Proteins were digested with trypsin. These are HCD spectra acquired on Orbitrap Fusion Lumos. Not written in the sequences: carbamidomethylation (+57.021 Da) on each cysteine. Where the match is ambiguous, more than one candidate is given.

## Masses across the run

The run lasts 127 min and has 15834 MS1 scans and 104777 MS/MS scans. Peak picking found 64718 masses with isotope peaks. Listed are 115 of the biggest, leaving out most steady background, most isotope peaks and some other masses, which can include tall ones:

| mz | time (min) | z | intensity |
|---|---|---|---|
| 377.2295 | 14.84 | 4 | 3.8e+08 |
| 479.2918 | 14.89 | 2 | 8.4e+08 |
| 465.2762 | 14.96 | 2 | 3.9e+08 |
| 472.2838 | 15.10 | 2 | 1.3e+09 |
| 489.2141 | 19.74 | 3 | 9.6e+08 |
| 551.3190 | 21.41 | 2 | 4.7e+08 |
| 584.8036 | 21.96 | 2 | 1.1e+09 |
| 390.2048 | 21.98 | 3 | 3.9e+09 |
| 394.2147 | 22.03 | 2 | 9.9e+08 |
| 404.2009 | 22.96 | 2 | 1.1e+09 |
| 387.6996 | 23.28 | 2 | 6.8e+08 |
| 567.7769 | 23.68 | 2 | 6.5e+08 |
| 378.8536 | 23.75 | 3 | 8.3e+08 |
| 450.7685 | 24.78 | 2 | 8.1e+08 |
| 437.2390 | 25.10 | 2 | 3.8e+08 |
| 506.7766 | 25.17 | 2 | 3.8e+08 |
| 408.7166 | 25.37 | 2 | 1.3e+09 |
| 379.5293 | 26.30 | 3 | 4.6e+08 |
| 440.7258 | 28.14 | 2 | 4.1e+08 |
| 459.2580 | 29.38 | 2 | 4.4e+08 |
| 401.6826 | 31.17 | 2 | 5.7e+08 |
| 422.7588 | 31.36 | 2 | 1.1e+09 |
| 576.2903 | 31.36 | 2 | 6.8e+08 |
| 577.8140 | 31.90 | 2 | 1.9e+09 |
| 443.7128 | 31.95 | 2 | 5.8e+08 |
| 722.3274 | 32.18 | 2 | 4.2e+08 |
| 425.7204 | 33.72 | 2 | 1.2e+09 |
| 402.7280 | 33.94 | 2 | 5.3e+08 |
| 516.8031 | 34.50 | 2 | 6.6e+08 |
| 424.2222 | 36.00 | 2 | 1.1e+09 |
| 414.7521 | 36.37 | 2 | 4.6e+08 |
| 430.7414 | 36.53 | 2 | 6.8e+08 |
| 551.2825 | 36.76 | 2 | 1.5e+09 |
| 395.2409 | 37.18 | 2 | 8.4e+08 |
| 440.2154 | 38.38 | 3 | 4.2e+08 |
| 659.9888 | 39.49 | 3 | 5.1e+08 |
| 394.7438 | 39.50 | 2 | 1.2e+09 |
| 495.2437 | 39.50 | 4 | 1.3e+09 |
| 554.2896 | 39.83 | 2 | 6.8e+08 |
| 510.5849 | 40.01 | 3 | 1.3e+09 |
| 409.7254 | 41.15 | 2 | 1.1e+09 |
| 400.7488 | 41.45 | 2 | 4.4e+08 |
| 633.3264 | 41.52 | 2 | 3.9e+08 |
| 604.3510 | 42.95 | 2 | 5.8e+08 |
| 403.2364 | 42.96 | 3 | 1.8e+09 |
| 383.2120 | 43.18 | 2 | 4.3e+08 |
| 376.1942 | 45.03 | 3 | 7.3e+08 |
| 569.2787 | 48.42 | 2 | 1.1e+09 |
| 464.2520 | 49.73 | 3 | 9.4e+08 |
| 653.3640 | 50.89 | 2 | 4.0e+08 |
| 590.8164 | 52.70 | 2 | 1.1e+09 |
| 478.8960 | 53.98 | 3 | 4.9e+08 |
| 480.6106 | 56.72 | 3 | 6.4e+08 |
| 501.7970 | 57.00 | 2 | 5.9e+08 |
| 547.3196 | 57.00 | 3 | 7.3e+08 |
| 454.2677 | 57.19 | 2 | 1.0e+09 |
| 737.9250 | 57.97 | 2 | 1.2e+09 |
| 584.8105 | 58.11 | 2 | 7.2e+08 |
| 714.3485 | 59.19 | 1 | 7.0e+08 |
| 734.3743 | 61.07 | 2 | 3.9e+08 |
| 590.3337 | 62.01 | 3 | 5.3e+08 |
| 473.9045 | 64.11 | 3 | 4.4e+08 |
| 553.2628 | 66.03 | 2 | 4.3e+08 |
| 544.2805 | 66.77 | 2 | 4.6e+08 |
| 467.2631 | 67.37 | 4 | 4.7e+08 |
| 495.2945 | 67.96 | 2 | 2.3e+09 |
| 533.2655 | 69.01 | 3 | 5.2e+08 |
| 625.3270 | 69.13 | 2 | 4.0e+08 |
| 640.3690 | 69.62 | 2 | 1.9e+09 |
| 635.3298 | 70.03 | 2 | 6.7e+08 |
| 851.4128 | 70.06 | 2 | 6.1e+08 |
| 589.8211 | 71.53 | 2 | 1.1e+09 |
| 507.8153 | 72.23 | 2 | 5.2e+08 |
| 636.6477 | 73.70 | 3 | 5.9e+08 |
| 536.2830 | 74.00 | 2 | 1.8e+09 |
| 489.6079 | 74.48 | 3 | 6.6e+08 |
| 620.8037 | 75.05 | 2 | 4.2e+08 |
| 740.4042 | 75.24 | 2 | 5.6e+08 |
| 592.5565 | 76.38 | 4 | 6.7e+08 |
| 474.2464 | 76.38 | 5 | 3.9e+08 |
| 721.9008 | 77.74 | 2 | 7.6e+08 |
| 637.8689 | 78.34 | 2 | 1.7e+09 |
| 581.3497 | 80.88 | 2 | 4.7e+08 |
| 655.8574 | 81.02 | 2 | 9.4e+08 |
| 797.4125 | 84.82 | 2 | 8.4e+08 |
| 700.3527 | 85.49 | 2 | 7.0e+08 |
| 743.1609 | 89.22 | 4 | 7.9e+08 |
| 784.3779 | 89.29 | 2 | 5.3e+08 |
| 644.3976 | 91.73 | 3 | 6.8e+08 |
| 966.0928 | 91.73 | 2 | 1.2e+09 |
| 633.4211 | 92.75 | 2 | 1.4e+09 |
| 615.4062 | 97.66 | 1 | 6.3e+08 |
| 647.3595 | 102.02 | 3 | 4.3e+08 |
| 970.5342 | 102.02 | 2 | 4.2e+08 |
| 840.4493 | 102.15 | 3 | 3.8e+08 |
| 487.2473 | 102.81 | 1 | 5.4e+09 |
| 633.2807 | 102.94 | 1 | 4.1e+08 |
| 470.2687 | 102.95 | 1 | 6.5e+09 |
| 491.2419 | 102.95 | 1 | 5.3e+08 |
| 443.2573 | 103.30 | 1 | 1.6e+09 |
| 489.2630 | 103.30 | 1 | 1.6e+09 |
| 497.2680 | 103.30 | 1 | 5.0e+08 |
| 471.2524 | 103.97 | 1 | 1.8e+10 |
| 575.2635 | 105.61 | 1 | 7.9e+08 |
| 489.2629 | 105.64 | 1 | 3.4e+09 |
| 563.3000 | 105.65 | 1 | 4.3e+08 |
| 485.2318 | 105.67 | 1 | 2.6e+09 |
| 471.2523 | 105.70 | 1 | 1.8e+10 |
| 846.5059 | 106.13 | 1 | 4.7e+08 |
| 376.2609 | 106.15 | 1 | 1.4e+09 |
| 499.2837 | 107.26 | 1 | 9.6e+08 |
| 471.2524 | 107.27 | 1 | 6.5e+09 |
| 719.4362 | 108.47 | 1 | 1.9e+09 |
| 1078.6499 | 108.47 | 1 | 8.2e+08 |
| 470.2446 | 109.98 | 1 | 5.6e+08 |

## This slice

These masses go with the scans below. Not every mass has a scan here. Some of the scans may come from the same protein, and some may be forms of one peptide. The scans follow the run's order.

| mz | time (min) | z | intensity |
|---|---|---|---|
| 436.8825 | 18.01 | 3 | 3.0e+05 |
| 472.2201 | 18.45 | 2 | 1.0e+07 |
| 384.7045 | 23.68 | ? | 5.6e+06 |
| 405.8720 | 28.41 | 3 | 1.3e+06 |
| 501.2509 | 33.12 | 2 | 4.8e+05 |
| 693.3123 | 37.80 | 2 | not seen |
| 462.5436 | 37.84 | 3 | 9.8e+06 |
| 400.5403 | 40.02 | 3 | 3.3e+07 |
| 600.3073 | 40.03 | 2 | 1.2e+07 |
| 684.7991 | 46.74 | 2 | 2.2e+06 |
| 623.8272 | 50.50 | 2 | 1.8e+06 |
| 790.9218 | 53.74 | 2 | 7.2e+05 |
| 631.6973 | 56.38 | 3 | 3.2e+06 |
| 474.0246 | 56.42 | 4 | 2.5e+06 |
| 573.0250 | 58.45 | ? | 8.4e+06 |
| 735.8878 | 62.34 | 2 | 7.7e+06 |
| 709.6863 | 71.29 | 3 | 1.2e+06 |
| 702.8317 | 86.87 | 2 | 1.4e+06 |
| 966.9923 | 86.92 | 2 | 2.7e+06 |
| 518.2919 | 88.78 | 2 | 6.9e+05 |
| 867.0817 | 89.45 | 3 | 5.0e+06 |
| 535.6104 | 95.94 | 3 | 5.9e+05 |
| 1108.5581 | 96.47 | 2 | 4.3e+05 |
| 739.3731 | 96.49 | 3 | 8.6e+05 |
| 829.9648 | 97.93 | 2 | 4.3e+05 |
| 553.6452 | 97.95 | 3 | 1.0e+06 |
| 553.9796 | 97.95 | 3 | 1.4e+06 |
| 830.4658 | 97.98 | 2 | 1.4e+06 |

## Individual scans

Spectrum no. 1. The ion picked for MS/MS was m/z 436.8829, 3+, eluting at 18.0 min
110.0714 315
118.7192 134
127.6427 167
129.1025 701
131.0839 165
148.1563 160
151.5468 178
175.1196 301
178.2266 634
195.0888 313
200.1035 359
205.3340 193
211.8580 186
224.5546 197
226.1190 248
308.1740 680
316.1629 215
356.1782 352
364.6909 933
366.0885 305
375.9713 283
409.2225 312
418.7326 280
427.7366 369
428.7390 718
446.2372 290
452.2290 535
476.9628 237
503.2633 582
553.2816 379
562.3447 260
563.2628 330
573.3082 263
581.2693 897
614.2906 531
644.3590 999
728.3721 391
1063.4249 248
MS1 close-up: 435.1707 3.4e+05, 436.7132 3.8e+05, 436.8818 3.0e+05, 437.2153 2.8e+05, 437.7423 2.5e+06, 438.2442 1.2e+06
Candidate: HGSLGEPQGNQGK 0.99
Assigned peaks: {"446.24": "y4", "503.26": "y5", "316.16": "y6(2+)", "728.37": "y7", "364.69": "y7(2+)", "195.09": "b2", "452.23": "b5", "581.27": "b6", "129.10": "y1-H2O", "614.29": "y6-NH3", "356.18": "y7-NH3(2+)", "563.26": "b6-H2O", "110.07": "Imm-H"}

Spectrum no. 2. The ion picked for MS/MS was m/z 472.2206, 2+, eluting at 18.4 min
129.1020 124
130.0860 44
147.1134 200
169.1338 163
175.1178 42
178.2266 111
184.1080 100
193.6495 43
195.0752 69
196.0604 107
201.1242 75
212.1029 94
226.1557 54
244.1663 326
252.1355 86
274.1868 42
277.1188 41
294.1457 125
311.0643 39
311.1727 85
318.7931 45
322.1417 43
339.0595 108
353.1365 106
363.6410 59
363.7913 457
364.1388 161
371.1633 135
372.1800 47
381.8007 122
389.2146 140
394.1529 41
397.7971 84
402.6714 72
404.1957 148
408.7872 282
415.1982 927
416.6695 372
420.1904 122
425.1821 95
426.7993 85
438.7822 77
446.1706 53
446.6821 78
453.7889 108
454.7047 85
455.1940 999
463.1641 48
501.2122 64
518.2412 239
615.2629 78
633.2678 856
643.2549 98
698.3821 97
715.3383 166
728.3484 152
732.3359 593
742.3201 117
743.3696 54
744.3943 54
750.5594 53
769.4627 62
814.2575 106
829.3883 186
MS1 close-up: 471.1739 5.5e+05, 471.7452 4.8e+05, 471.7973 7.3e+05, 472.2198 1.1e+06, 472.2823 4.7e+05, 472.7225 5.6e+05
Candidate: NPVDNCPK 0.99
Assigned peaks: {"147.11": "y1", "244.17": "y2", "404.20": "y3", "518.24": "y4", "633.27": "y5", "732.34": "y6", "829.39": "y7", "415.20": "y7(2+)", "212.10": "b2", "311.17": "b3", "129.10": "y1-H2O", "130.09": "y1-NH3", "226.16": "y2-H2O", "501.21": "y4-NH3", "615.26": "y5-H2O", "195.08": "b2-NH3", "294.15": "b3-NH3", "184.11": "a2"}

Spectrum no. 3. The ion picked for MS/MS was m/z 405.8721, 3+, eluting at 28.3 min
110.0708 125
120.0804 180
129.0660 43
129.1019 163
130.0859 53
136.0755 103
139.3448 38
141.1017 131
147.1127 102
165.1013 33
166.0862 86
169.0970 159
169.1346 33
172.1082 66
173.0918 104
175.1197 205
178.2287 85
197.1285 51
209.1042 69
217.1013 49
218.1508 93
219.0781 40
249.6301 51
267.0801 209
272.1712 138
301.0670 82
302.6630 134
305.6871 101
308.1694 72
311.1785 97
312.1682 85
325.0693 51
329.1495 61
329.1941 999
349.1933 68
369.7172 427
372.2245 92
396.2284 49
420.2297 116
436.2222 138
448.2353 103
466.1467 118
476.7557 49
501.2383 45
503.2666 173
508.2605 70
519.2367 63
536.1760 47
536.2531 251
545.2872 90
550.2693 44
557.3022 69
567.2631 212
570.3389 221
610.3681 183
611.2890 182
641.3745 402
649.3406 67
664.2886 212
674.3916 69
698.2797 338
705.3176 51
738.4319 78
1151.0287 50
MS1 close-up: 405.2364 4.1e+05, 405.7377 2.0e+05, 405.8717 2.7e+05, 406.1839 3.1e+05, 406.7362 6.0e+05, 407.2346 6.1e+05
Candidate: VAHNNLM[+15.9949]AMAK 0.50; or VAHNNLMAM[+15.9949]AK 0.40
Assigned peaks (best match): {"147.11": "y1", "218.15": "y2", "349.19": "y3", "420.23": "y4", "567.26": "y5", "308.17": "b3", "536.25": "b5", "649.34": "b6", "129.10": "y1-H2O", "130.09": "y1-NH3", "503.27": "y5-CH4SO", "519.24": "b5-NH3", "508.26": "a5", "110.07": "Imm-H"}

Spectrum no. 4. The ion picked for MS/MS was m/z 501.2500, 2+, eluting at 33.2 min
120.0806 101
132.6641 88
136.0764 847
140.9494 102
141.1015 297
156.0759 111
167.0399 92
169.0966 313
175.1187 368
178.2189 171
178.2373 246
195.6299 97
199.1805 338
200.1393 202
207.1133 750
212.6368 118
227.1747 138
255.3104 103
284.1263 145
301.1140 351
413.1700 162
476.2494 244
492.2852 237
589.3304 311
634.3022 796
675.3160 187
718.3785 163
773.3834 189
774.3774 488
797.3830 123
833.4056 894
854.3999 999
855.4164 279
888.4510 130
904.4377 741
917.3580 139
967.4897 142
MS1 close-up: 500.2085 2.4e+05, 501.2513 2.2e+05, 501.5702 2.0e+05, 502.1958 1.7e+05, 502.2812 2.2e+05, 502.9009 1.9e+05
Candidate: PADEISVDR 0.90
Assigned peaks: {"175.12": "y1", "476.25": "y4", "589.33": "y5", "718.38": "y6", "833.41": "y7", "904.44": "y8", "169.10": "b2", "284.13": "b3", "413.17": "b4", "141.10": "a2"}

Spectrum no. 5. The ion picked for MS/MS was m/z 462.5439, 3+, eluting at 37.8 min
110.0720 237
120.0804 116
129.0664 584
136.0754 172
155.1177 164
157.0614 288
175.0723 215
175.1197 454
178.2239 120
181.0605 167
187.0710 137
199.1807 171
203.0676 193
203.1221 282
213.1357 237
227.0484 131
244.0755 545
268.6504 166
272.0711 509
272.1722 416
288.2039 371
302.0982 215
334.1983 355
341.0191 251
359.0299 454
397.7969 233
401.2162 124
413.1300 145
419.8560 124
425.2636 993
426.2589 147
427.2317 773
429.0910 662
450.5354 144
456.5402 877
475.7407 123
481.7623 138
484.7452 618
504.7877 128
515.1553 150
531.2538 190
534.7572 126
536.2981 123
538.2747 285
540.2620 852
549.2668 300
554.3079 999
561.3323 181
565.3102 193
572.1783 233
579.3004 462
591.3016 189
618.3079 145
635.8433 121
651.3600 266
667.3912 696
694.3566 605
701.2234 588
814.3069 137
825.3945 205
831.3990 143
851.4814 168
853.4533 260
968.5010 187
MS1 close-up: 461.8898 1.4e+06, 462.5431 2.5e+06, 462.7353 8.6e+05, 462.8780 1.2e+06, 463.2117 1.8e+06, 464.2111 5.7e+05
Candidate: QCEDGELEHLR 0.99
Assigned peaks: {"175.12": "y1", "288.20": "y2", "425.26": "y3", "213.14": "y3(2+)", "554.31": "y4", "667.39": "y5", "334.20": "y5(2+)", "853.45": "y7", "427.23": "y7(2+)", "484.75": "y8(2+)", "549.27": "y9(2+)", "419.86": "y10(3+)", "536.30": "y4-H2O", "268.65": "y4-H2O(2+)", "475.74": "y8-H2O(2+)", "540.26": "y9-H2O(2+)", "272.07": "b2-NH3", "515.16": "b4-H2O", "572.18": "b5-H2O", "701.22": "b6-H2O", "814.31": "b7-H2O", "456.54": "precursor-H2O(3+)", "187.07": "internal GE", "302.10": "internal EDG", "110.07": "Imm-H"}
Probably co-isolated: SDSDQSLLHEPR (3+, m/z 461.89): b2 203.07, y2 272.17, y3 401.22, y4 538.27, y5 651.36, y7 851.48

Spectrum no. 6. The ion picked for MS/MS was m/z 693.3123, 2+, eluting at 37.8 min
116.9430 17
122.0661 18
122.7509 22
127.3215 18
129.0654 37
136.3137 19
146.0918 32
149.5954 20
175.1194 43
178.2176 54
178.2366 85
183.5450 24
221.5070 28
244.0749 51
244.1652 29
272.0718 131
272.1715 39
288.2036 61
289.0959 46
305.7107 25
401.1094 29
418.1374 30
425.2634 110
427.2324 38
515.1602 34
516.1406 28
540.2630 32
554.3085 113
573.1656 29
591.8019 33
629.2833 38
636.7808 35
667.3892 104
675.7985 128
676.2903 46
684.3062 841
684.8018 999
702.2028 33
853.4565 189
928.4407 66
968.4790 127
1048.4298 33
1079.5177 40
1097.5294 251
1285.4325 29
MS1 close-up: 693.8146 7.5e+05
The same neutral mass as scan 5, at another charge and at about the same time. Recurring here: scan 5's y1, y2, y3, y4, y5, y7 and y7(2+).
Candidate: QCEDGELEHLR 0.99
Assigned peaks: {"175.12": "y1", "288.20": "y2", "425.26": "y3", "554.31": "y4", "667.39": "y5", "853.46": "y7", "427.23": "y7(2+)", "968.48": "y8", "1097.53": "y9", "629.28": "y10(2+)", "289.10": "b2", "418.14": "b3", "1079.52": "y9-H2O", "540.26": "y9-H2O(2+)", "272.07": "b2-NH3", "401.11": "b3-NH3", "515.16": "b4-H2O", "516.14": "b4-NH3", "573.17": "b5-NH3", "702.20": "b6-NH3", "684.31": "precursor-H2O(2+)", "684.80": "precursor-NH3(2+)"}

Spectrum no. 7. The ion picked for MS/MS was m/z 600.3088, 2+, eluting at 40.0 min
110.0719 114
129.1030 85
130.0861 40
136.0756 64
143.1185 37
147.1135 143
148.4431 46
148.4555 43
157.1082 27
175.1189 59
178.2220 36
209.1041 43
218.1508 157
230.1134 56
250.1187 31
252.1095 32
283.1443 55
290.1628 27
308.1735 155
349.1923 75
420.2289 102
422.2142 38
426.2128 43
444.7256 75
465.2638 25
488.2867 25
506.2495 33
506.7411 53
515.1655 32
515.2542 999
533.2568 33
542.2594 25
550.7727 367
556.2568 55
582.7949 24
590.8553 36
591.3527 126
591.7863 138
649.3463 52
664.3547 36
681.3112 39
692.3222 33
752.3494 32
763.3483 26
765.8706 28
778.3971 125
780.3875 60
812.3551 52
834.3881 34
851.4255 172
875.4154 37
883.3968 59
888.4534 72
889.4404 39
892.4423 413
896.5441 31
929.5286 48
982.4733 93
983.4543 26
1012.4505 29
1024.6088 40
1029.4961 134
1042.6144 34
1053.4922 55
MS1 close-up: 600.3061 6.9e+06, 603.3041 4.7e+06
Candidate: VAHNNLMAMAK 0.99
Assigned peaks: {"147.11": "y1", "218.15": "y2", "349.19": "y3", "420.23": "y4", "664.35": "y6", "778.40": "y7", "892.44": "y8", "1029.50": "y9", "515.25": "y9(2+)", "550.77": "y10(2+)", "308.17": "b3", "422.21": "b4", "649.35": "b6", "780.39": "b7", "851.43": "b8", "426.21": "b8(2+)", "982.47": "b9", "1053.49": "b10", "129.10": "y1-H2O", "130.09": "y1-NH3", "875.42": "y8-NH3", "506.74": "y9-NH3(2+)", "542.26": "y10-NH3(2+)", "290.16": "b3-H2O", "834.39": "b8-NH3", "143.12": "a2", "209.10": "internal AH", "252.11": "internal HN", "110.07": "Imm-H"}

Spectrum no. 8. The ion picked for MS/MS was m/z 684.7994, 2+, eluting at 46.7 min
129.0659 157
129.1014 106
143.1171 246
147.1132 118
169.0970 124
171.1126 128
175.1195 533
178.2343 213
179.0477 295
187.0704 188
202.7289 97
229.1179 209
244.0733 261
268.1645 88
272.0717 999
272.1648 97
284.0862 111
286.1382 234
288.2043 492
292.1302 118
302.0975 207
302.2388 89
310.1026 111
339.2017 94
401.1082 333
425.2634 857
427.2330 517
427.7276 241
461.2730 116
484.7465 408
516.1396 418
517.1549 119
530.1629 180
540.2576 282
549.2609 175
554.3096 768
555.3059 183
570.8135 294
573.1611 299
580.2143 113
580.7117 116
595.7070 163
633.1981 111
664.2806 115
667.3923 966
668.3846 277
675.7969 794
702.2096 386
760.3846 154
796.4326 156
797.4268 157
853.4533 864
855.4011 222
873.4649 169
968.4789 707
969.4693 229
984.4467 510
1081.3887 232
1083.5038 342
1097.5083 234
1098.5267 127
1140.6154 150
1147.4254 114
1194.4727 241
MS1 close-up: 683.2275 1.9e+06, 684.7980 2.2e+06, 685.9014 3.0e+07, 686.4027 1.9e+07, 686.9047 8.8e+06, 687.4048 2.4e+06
Relative to scan 5, the neutral mass is about 17.03 Da lighter. The peaks in common include that scan's y2, y3, y4, y5, y7, y7(2+), y8(2+) and y9(2+).
Candidate: [-17.0265]-QCEDGELEHLR 0.99
Assigned peaks: {"175.12": "y1", "288.20": "y2", "425.26": "y3", "554.31": "y4", "667.39": "y5", "796.43": "y6", "853.45": "y7", "427.23": "y7(2+)", "968.48": "y8", "484.75": "y8(2+)", "1097.51": "y9", "549.26": "y9(2+)", "272.07": "b2", "401.11": "b3", "516.14": "b4", "573.16": "b5", "702.21": "b6", "1081.39": "b9", "1194.47": "b10", "540.26": "y9-H2O(2+)", "244.07": "a2", "675.80": "precursor-H2O(2+)", "187.07": "internal GE", "284.09": "internal EDG-H2O", "302.10": "internal EDG"}

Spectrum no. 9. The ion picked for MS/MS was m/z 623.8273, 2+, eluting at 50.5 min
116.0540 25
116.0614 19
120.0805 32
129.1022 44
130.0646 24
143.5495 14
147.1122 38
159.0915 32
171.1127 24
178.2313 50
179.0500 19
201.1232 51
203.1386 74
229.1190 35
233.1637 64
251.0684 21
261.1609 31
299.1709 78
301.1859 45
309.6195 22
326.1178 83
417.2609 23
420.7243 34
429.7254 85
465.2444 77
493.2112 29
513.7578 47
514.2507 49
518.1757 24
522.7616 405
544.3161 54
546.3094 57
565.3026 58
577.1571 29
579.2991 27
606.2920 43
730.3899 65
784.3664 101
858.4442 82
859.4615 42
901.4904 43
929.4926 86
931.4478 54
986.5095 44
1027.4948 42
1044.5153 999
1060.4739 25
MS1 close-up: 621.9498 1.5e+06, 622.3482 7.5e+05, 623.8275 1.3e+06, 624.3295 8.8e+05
Candidate: LFREPSQADIA 0.99
Assigned peaks: {"203.14": "y2", "986.51": "y9", "261.16": "b2", "417.26": "b3", "546.31": "b4", "730.39": "b6", "858.44": "b7", "429.73": "b7(2+)", "929.49": "b8", "465.24": "b8(2+)", "1044.52": "b9", "522.76": "b9(2+)", "579.30": "b10(2+)", "420.72": "b7-H2O(2+)", "1027.49": "b9-NH3", "513.76": "b9-H2O(2+)", "514.25": "b9-NH3(2+)", "233.16": "a2", "901.49": "a8", "201.12": "internal DI-CO", "229.12": "internal DI", "120.08": "Imm-F"}

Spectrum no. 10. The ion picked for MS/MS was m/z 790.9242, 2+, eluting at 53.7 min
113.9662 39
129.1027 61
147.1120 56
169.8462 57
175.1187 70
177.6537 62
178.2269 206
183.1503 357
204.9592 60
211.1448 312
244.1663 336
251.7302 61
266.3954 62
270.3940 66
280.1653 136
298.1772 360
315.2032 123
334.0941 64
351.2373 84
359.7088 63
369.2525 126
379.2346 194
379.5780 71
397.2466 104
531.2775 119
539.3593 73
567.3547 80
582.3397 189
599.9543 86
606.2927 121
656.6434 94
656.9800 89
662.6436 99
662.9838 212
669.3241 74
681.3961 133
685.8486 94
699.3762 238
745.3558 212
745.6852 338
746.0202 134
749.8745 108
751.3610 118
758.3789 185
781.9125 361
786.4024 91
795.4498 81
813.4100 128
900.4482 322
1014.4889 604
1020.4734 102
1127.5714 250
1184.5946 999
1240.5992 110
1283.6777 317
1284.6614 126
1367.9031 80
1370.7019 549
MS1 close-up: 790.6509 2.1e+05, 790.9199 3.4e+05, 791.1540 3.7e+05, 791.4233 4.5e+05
Candidate: PLSVGLNSNPASEAPK 0.90
Assigned peaks: {"147.11": "y1", "244.17": "y2", "315.20": "y3", "531.28": "y5", "699.38": "y7", "813.41": "y8", "900.45": "y9", "1014.49": "y10", "1127.57": "y11", "1184.59": "y12", "1283.68": "y13", "1370.70": "y14", "685.85": "y14(2+)", "211.14": "b2", "298.18": "b3", "397.25": "b4", "567.35": "b6", "681.40": "b7", "129.10": "y1-H2O", "280.17": "b3-H2O", "379.23": "b4-H2O", "183.15": "a2", "369.25": "a4", "539.36": "a6", "781.91": "precursor-H2O(2+)"}

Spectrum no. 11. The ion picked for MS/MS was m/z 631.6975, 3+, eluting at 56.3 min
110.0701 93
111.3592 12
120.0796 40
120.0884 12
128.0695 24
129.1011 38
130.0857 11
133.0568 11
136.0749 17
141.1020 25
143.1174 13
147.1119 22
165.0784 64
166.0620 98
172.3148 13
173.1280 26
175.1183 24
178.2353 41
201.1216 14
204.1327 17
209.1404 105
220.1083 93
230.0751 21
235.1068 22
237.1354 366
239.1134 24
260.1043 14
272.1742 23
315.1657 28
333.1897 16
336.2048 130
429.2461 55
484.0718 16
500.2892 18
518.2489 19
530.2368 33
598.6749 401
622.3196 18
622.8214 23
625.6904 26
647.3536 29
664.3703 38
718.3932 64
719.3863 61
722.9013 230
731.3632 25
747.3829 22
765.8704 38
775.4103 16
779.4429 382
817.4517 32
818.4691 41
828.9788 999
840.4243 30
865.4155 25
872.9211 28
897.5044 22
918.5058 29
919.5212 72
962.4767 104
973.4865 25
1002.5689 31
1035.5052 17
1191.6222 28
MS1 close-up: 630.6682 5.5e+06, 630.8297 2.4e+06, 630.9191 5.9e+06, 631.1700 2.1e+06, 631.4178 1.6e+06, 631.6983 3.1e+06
Candidate: VHVLPRPLESTGAVVYR 0.90
Assigned peaks: {"175.12": "y1", "664.37": "y6", "1191.62": "y11", "722.90": "y13(2+)", "779.44": "y14(2+)", "828.98": "y15(2+)", "897.50": "y16(2+)", "598.67": "y16(3+)", "237.14": "b2", "336.20": "b3", "647.35": "y6-NH3", "209.14": "a2", "625.69": "precursor-H2O(3+)", "110.07": "Imm-H", "136.07": "Imm-Y"}

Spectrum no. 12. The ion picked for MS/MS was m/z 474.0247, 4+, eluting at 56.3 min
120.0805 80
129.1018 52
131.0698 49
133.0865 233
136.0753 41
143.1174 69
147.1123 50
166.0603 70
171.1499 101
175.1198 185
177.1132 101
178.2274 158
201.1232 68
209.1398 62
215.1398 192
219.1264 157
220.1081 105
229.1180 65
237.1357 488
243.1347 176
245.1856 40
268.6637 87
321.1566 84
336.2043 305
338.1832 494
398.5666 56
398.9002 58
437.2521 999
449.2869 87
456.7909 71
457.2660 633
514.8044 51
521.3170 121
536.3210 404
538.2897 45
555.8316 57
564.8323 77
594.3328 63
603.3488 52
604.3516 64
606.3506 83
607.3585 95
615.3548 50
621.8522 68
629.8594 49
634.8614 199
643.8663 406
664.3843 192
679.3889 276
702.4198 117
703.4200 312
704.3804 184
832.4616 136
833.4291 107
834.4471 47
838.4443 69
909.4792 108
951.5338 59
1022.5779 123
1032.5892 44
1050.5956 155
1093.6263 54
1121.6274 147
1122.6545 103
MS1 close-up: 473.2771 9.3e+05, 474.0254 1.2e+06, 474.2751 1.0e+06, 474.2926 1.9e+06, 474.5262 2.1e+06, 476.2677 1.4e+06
The same neutral mass as scan 11, in a different charge state and at about the same time. Recurring here: scan 11's b2, b3, y1 and y6.
Candidate: VHVLPRPLESTGAVVYR 0.99
Assigned peaks: {"175.12": "y1", "338.18": "y2", "437.25": "y3", "536.32": "y4", "268.66": "y4(2+)", "607.36": "y5", "664.38": "y6", "237.14": "b2", "336.20": "b3", "449.29": "b4", "456.79": "b8(2+)", "521.32": "b9(2+)", "564.83": "b10(2+)", "615.35": "b11(2+)", "643.87": "b12(2+)", "679.39": "b13(2+)", "321.16": "y2-NH3", "834.45": "y8-H2O", "555.83": "b10-H2O(2+)", "606.35": "b11-H2O(2+)", "634.86": "b12-H2O(2+)", "209.14": "a2", "215.14": "internal LE-CO", "243.13": "internal LE", "136.08": "Imm-Y"}

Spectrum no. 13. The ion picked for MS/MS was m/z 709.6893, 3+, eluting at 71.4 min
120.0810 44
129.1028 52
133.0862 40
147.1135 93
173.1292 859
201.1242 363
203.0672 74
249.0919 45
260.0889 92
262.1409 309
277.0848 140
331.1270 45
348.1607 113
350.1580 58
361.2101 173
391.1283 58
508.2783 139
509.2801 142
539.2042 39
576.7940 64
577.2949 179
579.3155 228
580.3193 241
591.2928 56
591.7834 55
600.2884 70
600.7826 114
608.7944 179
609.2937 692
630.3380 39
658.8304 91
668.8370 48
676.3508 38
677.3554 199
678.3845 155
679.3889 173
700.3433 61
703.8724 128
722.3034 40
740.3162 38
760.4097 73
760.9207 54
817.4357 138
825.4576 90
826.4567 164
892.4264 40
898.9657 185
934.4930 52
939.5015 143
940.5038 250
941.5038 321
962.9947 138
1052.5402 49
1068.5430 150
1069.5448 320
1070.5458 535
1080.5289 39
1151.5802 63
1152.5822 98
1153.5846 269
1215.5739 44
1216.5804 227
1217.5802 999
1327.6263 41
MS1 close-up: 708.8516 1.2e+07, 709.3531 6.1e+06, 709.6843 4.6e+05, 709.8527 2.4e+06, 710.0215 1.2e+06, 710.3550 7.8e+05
Candidate: SDGAYNIFANDKESIGNLAK 0.90
Assigned peaks: {"147.11": "y1", "630.34": "y12(2+)", "703.87": "y13(2+)", "760.41": "y14(2+)", "817.44": "y15(2+)", "898.97": "y16(2+)", "934.49": "y17(2+)", "962.99": "y18(2+)", "203.07": "b2", "260.09": "b3", "331.13": "b4", "129.10": "y1-H2O", "201.12": "y2-NH3", "120.08": "Imm-F"}
Probably co-isolated: TVM[+15.9949]ENFVAFVDK (2+, m/z 708.35): y2 262.14, b3 348.16, y3 361.21, y4 508.28, y5 579.32, y6 678.38, y7 825.46, y8 939.50, y9 1068.54, y10 1215.57

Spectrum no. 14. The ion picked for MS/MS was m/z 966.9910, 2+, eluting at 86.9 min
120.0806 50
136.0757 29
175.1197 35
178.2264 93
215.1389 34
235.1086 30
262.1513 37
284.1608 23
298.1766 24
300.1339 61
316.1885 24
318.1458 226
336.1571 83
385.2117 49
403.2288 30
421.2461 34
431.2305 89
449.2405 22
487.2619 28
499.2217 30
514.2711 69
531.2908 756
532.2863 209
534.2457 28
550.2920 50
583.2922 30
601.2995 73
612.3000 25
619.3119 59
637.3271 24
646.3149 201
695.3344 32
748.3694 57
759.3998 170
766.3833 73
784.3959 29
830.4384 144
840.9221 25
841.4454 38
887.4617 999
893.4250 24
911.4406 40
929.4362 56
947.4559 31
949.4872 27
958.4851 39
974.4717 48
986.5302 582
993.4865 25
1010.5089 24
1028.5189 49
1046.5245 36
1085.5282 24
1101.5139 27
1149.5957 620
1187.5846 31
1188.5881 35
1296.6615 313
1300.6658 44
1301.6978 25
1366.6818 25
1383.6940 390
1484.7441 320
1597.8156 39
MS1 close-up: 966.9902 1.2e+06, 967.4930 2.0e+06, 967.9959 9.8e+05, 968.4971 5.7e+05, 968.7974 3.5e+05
Candidate: FSTLTSFYVGALDPTASR 0.99
Assigned peaks: {"175.12": "y1", "262.15": "y2", "531.29": "y5", "646.31": "y6", "759.40": "y7", "830.44": "y8", "887.46": "y9", "986.53": "y10", "1149.60": "y11", "1296.66": "y12", "1383.69": "y13", "1484.74": "y14", "1597.82": "y15", "235.11": "b2", "336.16": "b3", "449.24": "b4", "550.29": "b5", "637.33": "b6", "784.40": "b7", "947.46": "b8", "1046.52": "b9", "1366.68": "y13-NH3", "318.15": "b3-H2O", "431.23": "b4-H2O", "619.31": "b6-H2O", "766.38": "b7-H2O", "929.44": "b8-H2O", "1028.52": "b9-H2O", "1085.53": "b10-H2O", "421.25": "a4", "958.49": "precursor-NH3(2+)", "215.14": "internal TL", "298.18": "internal TLT-H2O", "316.19": "internal TLT", "499.22": "internal TSFY", "120.08": "Imm-F", "136.08": "Imm-Y"}

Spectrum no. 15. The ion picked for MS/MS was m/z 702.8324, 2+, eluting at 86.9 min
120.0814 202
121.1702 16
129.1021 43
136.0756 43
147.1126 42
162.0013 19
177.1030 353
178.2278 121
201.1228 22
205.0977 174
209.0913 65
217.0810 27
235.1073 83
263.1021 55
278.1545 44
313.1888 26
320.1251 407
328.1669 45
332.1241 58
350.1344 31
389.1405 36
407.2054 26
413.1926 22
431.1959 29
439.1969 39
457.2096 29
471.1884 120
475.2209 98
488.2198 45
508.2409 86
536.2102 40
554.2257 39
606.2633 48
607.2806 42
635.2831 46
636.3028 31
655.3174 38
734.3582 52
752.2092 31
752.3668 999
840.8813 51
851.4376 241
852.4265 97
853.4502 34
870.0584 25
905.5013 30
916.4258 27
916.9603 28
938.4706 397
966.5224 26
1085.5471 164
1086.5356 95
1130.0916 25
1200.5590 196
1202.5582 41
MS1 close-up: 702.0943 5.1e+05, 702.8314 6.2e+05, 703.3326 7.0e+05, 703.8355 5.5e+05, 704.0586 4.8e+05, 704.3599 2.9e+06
Candidate: GFDFSVPFTEMK 0.99
Assigned peaks: {"147.11": "y1", "278.15": "y2", "508.24": "y4", "655.32": "y5", "752.37": "y6", "851.44": "y7", "938.47": "y8", "1085.55": "y9", "1200.56": "y10", "205.10": "b2", "320.13": "b3", "554.23": "b5", "129.10": "y1-H2O", "734.36": "y6-H2O", "536.21": "b5-H2O", "635.28": "b6-H2O", "177.10": "a2", "235.11": "internal FS", "263.10": "internal FD", "332.12": "internal DFS-H2O", "350.13": "internal DFS", "475.22": "internal PFTE", "606.26": "internal PFTEM", "120.08": "Imm-F"}

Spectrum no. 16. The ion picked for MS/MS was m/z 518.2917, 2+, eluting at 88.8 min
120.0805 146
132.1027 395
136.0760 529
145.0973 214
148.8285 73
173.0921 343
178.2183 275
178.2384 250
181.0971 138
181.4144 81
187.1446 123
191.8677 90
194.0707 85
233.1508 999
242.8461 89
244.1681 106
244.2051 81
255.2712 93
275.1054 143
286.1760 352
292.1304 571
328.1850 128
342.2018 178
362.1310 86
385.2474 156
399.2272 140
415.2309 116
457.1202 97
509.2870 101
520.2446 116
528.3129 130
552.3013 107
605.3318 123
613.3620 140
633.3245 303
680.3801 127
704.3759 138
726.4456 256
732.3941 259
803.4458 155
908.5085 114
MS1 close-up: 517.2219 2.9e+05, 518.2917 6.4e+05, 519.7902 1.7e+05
Candidate: YQLDLVATL 0.99
Assigned peaks: {"132.10": "y1", "233.15": "y2", "292.13": "b2", "520.24": "b4", "633.32": "b5", "732.39": "b6", "803.45": "b7", "286.18": "y3-H2O", "385.25": "y4-H2O", "613.36": "y6-H2O", "726.45": "y7-H2O", "275.11": "b2-NH3", "605.33": "a5", "509.29": "precursor-H2O(2+)", "145.10": "internal AT-CO", "173.09": "internal AT", "342.20": "internal LDL", "399.23": "internal DLVA", "136.08": "Imm-Y"}

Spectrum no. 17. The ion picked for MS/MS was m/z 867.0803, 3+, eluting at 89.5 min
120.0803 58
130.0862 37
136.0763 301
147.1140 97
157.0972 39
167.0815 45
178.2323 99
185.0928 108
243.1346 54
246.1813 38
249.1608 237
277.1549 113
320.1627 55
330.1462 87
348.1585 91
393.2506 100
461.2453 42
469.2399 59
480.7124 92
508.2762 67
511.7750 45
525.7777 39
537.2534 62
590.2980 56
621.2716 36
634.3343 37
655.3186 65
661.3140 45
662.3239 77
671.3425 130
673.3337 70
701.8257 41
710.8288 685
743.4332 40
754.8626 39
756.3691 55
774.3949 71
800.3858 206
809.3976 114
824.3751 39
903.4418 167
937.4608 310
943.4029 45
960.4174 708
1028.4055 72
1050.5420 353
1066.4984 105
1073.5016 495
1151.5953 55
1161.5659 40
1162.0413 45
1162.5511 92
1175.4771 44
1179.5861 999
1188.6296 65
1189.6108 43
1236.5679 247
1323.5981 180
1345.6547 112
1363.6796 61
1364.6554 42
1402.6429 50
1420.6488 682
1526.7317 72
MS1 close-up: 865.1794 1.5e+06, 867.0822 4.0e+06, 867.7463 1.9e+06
Candidate: LYFTHFQLEPSYLCEYDFVK 0.99
Assigned peaks: {"147.11": "y1", "246.18": "y2", "393.25": "y3", "508.28": "y4", "671.34": "y5", "800.39": "y6", "960.42": "y7", "480.71": "y7(2+)", "1073.50": "y8", "537.25": "y8(2+)", "1236.57": "y9", "1323.60": "y10", "1420.65": "y11", "710.83": "y11(2+)", "1162.04": "y18(2+)", "277.15": "b2", "662.32": "b5", "809.40": "b6", "937.46": "b7", "469.24": "b7(2+)", "1050.54": "b8", "525.78": "b8(2+)", "1179.59": "b9", "590.30": "b9(2+)", "1363.68": "b11", "1526.73": "b12", "130.09": "y1-NH3", "1402.64": "y11-H2O", "701.83": "y11-H2O(2+)", "1161.57": "b9-H2O", "1162.55": "b9-NH3", "1345.65": "b11-H2O", "673.33": "b11-H2O(2+)", "754.86": "b12-H2O(2+)", "249.16": "a2", "634.33": "a5", "1151.60": "a9", "157.10": "internal PS-CO", "167.08": "internal PS-H2O", "185.09": "internal PS", "243.13": "internal LE", "330.15": "internal PSY-H2O", "348.16": "internal PSY", "621.27": "internal PSYLC", "120.08": "Imm-F", "136.08": "Imm-Y"}

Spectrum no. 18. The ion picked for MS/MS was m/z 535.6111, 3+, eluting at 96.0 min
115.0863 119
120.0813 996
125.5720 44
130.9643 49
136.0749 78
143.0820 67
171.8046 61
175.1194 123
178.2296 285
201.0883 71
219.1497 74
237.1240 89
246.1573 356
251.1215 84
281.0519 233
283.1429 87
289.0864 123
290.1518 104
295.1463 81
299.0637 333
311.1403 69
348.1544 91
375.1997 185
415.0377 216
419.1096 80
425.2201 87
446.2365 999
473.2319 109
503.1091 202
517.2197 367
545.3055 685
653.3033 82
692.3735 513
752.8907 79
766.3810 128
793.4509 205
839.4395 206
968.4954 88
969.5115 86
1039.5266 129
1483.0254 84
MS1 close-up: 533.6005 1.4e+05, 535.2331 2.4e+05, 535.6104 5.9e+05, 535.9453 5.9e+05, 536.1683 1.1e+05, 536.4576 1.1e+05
Candidate: AAFYLAEFFVAEAR 0.99
Assigned peaks: {"175.12": "y1", "246.16": "y2", "375.20": "y3", "446.24": "y4", "545.31": "y5", "692.37": "y6", "839.44": "y7", "968.50": "y8", "1039.53": "y9", "143.08": "b2", "290.15": "b3", "766.38": "b7", "115.09": "a2", "201.09": "internal AE", "283.14": "internal FY-CO", "295.15": "internal FF", "311.14": "internal FY", "348.15": "internal AEF", "120.08": "Imm-F", "136.07": "Imm-Y"}

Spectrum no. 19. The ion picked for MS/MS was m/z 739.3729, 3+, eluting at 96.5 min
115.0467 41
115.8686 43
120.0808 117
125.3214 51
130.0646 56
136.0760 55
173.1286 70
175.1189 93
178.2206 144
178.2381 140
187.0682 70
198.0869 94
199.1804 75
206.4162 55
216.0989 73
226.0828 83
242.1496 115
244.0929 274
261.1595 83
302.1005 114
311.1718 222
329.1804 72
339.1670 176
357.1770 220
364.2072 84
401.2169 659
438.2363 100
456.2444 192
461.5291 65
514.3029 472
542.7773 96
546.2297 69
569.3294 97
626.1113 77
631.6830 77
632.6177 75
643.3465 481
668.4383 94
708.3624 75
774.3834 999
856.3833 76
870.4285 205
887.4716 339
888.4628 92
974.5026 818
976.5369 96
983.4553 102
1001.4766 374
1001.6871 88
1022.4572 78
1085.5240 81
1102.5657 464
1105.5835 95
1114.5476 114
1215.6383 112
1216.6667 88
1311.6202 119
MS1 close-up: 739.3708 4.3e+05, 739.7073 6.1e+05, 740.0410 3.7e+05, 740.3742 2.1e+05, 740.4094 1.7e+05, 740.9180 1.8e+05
Candidate: ENIVLDEGMLQSLMELPER 0.99
Assigned peaks: {"175.12": "y1", "401.22": "y3", "514.30": "y4", "643.35": "y5", "774.38": "y6", "887.47": "y7", "974.50": "y8", "1102.57": "y9", "1215.64": "y10", "244.09": "b2", "357.18": "b3", "456.24": "b4", "569.33": "b5", "870.43": "b8", "1001.48": "b9", "1114.55": "b10", "1085.52": "y9-NH3", "542.78": "y9-H2O(2+)", "226.08": "b2-H2O", "339.17": "b3-H2O", "438.24": "b4-H2O", "983.46": "b9-H2O", "1311.62": "b12-H2O", "216.10": "a2", "329.18": "a3", "242.15": "internal LQ", "302.10": "internal DEG"}

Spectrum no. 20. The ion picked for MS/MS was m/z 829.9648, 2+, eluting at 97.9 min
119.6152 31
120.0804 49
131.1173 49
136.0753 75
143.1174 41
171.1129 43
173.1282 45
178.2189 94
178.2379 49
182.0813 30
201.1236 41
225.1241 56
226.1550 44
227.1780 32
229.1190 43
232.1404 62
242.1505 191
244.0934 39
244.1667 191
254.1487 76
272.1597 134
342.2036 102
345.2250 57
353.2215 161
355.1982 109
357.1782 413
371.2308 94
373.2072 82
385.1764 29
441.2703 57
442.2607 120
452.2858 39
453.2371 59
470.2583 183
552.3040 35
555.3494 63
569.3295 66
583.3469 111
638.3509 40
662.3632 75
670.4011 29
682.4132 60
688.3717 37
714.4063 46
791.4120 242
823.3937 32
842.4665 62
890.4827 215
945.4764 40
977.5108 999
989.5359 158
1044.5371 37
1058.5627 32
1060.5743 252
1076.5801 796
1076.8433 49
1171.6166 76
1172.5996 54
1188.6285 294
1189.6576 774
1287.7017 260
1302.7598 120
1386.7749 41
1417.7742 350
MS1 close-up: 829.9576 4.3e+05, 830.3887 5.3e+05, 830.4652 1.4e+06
Candidate: LQDILVSVESMVIGR 0.99
Assigned peaks: {"232.14": "y2", "345.23": "y3", "662.36": "y6", "791.41": "y7", "890.48": "y8", "977.51": "y9", "1076.58": "y10", "1189.66": "y11", "1302.76": "y12", "1417.77": "y13", "242.15": "b2", "357.18": "b3", "470.26": "b4", "583.35": "b5", "682.41": "b6", "1058.56": "y10-H2O", "225.12": "b2-NH3", "453.24": "b4-NH3", "555.35": "a5", "143.12": "internal IG-CO", "171.11": "internal IG", "201.12": "internal DI-CO", "227.18": "internal IL", "229.12": "internal DI", "244.09": "internal QD", "342.20": "internal DIL", "441.27": "internal DILV"}

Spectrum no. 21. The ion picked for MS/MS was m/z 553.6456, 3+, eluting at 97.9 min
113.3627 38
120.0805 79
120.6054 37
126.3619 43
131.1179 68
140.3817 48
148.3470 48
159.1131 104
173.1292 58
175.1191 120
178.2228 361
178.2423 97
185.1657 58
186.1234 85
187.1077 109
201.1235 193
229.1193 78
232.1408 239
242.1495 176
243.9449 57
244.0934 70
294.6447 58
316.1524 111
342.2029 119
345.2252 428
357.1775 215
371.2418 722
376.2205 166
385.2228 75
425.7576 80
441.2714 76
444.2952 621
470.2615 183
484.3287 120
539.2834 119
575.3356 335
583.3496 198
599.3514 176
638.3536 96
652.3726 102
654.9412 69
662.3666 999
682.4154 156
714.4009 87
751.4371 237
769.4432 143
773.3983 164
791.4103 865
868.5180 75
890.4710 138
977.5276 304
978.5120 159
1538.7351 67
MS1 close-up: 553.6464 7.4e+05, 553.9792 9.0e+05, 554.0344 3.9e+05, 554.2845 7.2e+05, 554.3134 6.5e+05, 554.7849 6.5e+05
Same neutral mass as scan 20, in a different charge state and at about the same time. The peaks in common include scan 20's b4, b5, b6, y2, y3, y6, y7 and y8.
Candidate: LQDILVSVESMVIGR 0.99
Assigned peaks: {"175.12": "y1", "232.14": "y2", "345.23": "y3", "444.30": "y4", "575.34": "y5", "662.37": "y6", "791.41": "y7", "890.47": "y8", "242.15": "b2", "357.18": "b3", "470.26": "b4", "583.35": "b5", "682.42": "b6", "769.44": "b7", "868.52": "b8", "773.40": "y7-H2O", "751.44": "b7-H2O", "159.11": "internal VS-CO", "187.11": "internal VS", "201.12": "internal DI-CO", "229.12": "internal DI", "244.09": "internal QD", "316.15": "internal SVE", "342.20": "internal DIL", "441.27": "internal DILV"}

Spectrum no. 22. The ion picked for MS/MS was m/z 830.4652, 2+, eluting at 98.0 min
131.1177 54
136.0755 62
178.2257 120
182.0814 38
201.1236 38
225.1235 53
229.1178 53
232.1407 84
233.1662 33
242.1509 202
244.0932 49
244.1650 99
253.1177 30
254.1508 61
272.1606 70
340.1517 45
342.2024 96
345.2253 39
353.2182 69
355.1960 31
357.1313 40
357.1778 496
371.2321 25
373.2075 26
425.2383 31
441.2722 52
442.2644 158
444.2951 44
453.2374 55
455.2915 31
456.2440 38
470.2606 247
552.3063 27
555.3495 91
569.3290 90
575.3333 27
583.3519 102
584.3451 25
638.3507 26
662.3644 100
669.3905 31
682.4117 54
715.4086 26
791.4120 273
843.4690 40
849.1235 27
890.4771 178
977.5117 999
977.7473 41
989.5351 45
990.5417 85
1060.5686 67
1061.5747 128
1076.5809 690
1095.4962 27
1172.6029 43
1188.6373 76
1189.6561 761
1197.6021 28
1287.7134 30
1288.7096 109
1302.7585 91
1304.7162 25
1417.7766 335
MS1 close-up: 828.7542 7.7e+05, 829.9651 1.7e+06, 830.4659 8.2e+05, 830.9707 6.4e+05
Candidate: LQDILVSVESMVIGR with an M+1 precursor 0.99
Assigned peaks: {"232.14": "y2", "345.23": "y3", "444.30": "y4", "575.33": "y5", "662.36": "y6", "791.41": "y7", "890.48": "y8", "977.51": "y9", "1076.58": "y10", "1189.66": "y11", "1302.76": "y12", "1417.78": "y13", "242.15": "b2", "357.18": "b3", "470.26": "b4", "583.35": "b5", "682.41": "b6", "225.12": "b2-NH3", "340.15": "b3-NH3", "453.24": "b4-NH3", "442.26": "a4", "555.35": "a5", "201.12": "internal DI-CO", "229.12": "internal DI", "244.09": "internal QD", "342.20": "internal DIL", "441.27": "internal DILV"}

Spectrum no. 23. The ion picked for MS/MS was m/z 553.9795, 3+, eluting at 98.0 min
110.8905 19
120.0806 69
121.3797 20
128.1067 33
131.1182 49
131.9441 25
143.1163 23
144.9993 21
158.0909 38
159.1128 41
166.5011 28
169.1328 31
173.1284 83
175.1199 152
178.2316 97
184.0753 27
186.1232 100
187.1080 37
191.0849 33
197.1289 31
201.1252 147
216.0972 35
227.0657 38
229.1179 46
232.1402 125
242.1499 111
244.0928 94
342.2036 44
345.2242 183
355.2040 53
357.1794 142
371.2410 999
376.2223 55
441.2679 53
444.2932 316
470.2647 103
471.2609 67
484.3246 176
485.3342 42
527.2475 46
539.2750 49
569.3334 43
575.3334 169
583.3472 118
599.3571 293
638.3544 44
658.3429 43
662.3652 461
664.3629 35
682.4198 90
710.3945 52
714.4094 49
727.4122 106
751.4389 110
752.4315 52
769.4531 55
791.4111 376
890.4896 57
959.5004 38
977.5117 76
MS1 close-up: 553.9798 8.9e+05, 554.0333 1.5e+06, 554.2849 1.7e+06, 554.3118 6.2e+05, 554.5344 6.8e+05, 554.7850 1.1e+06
Candidate: LQDILVSVESMVIGR with an M+1 precursor 0.99
Assigned peaks: {"175.12": "y1", "232.14": "y2", "345.22": "y3", "444.29": "y4", "575.33": "y5", "662.37": "y6", "791.41": "y7", "890.49": "y8", "977.51": "y9", "242.15": "b2", "357.18": "b3", "470.26": "b4", "583.35": "b5", "682.42": "b6", "769.45": "b7", "158.09": "y1-NH3", "959.50": "y9-H2O", "751.44": "b7-H2O", "752.43": "b7-NH3", "159.11": "internal VS-CO", "187.11": "internal VS", "201.13": "internal DI-CO", "216.10": "internal QD-CO", "229.12": "internal DI", "244.09": "internal QD", "342.20": "internal DIL"}

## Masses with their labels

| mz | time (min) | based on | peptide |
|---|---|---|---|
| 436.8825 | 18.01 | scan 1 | HGSLGEPQGNQGK |
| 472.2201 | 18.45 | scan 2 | NPVDNCPK |
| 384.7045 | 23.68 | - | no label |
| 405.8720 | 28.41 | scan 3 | VAHNNLM[+15.9949]AMAK (site uncertain) |
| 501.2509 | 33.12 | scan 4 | PADEISVDR |
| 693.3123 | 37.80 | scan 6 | QCEDGELEHLR |
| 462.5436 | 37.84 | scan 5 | QCEDGELEHLR |
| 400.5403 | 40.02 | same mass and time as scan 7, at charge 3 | VAHNNLMAMAK |
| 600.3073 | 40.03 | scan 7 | VAHNNLMAMAK |
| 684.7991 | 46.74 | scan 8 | [-17.0265]-QCEDGELEHLR |
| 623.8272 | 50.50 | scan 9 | LFREPSQADIA |
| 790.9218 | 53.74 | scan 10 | PLSVGLNSNPASEAPK |
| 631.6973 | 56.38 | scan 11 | VHVLPRPLESTGAVVYR |
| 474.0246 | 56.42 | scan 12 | VHVLPRPLESTGAVVYR |
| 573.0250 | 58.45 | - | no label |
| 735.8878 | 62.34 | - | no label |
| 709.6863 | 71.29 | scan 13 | SDGAYNIFANDKESIGNLAK |
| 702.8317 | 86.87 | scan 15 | GFDFSVPFTEMK |
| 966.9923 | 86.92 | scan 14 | FSTLTSFYVGALDPTASR |
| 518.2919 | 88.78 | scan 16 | YQLDLVATL |
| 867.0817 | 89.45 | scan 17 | LYFTHFQLEPSYLCEYDFVK |
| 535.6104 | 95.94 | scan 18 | AAFYLAEFFVAEAR |
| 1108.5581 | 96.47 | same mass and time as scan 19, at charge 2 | ENIVLDEGMLQSLMELPER |
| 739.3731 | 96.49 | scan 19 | ENIVLDEGMLQSLMELPER |
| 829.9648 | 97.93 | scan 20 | LQDILVSVESMVIGR |
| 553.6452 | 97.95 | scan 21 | LQDILVSVESMVIGR |
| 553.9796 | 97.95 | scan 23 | LQDILVSVESMVIGR with an M+1 precursor |
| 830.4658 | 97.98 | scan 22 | LQDILVSVESMVIGR with an M+1 precursor |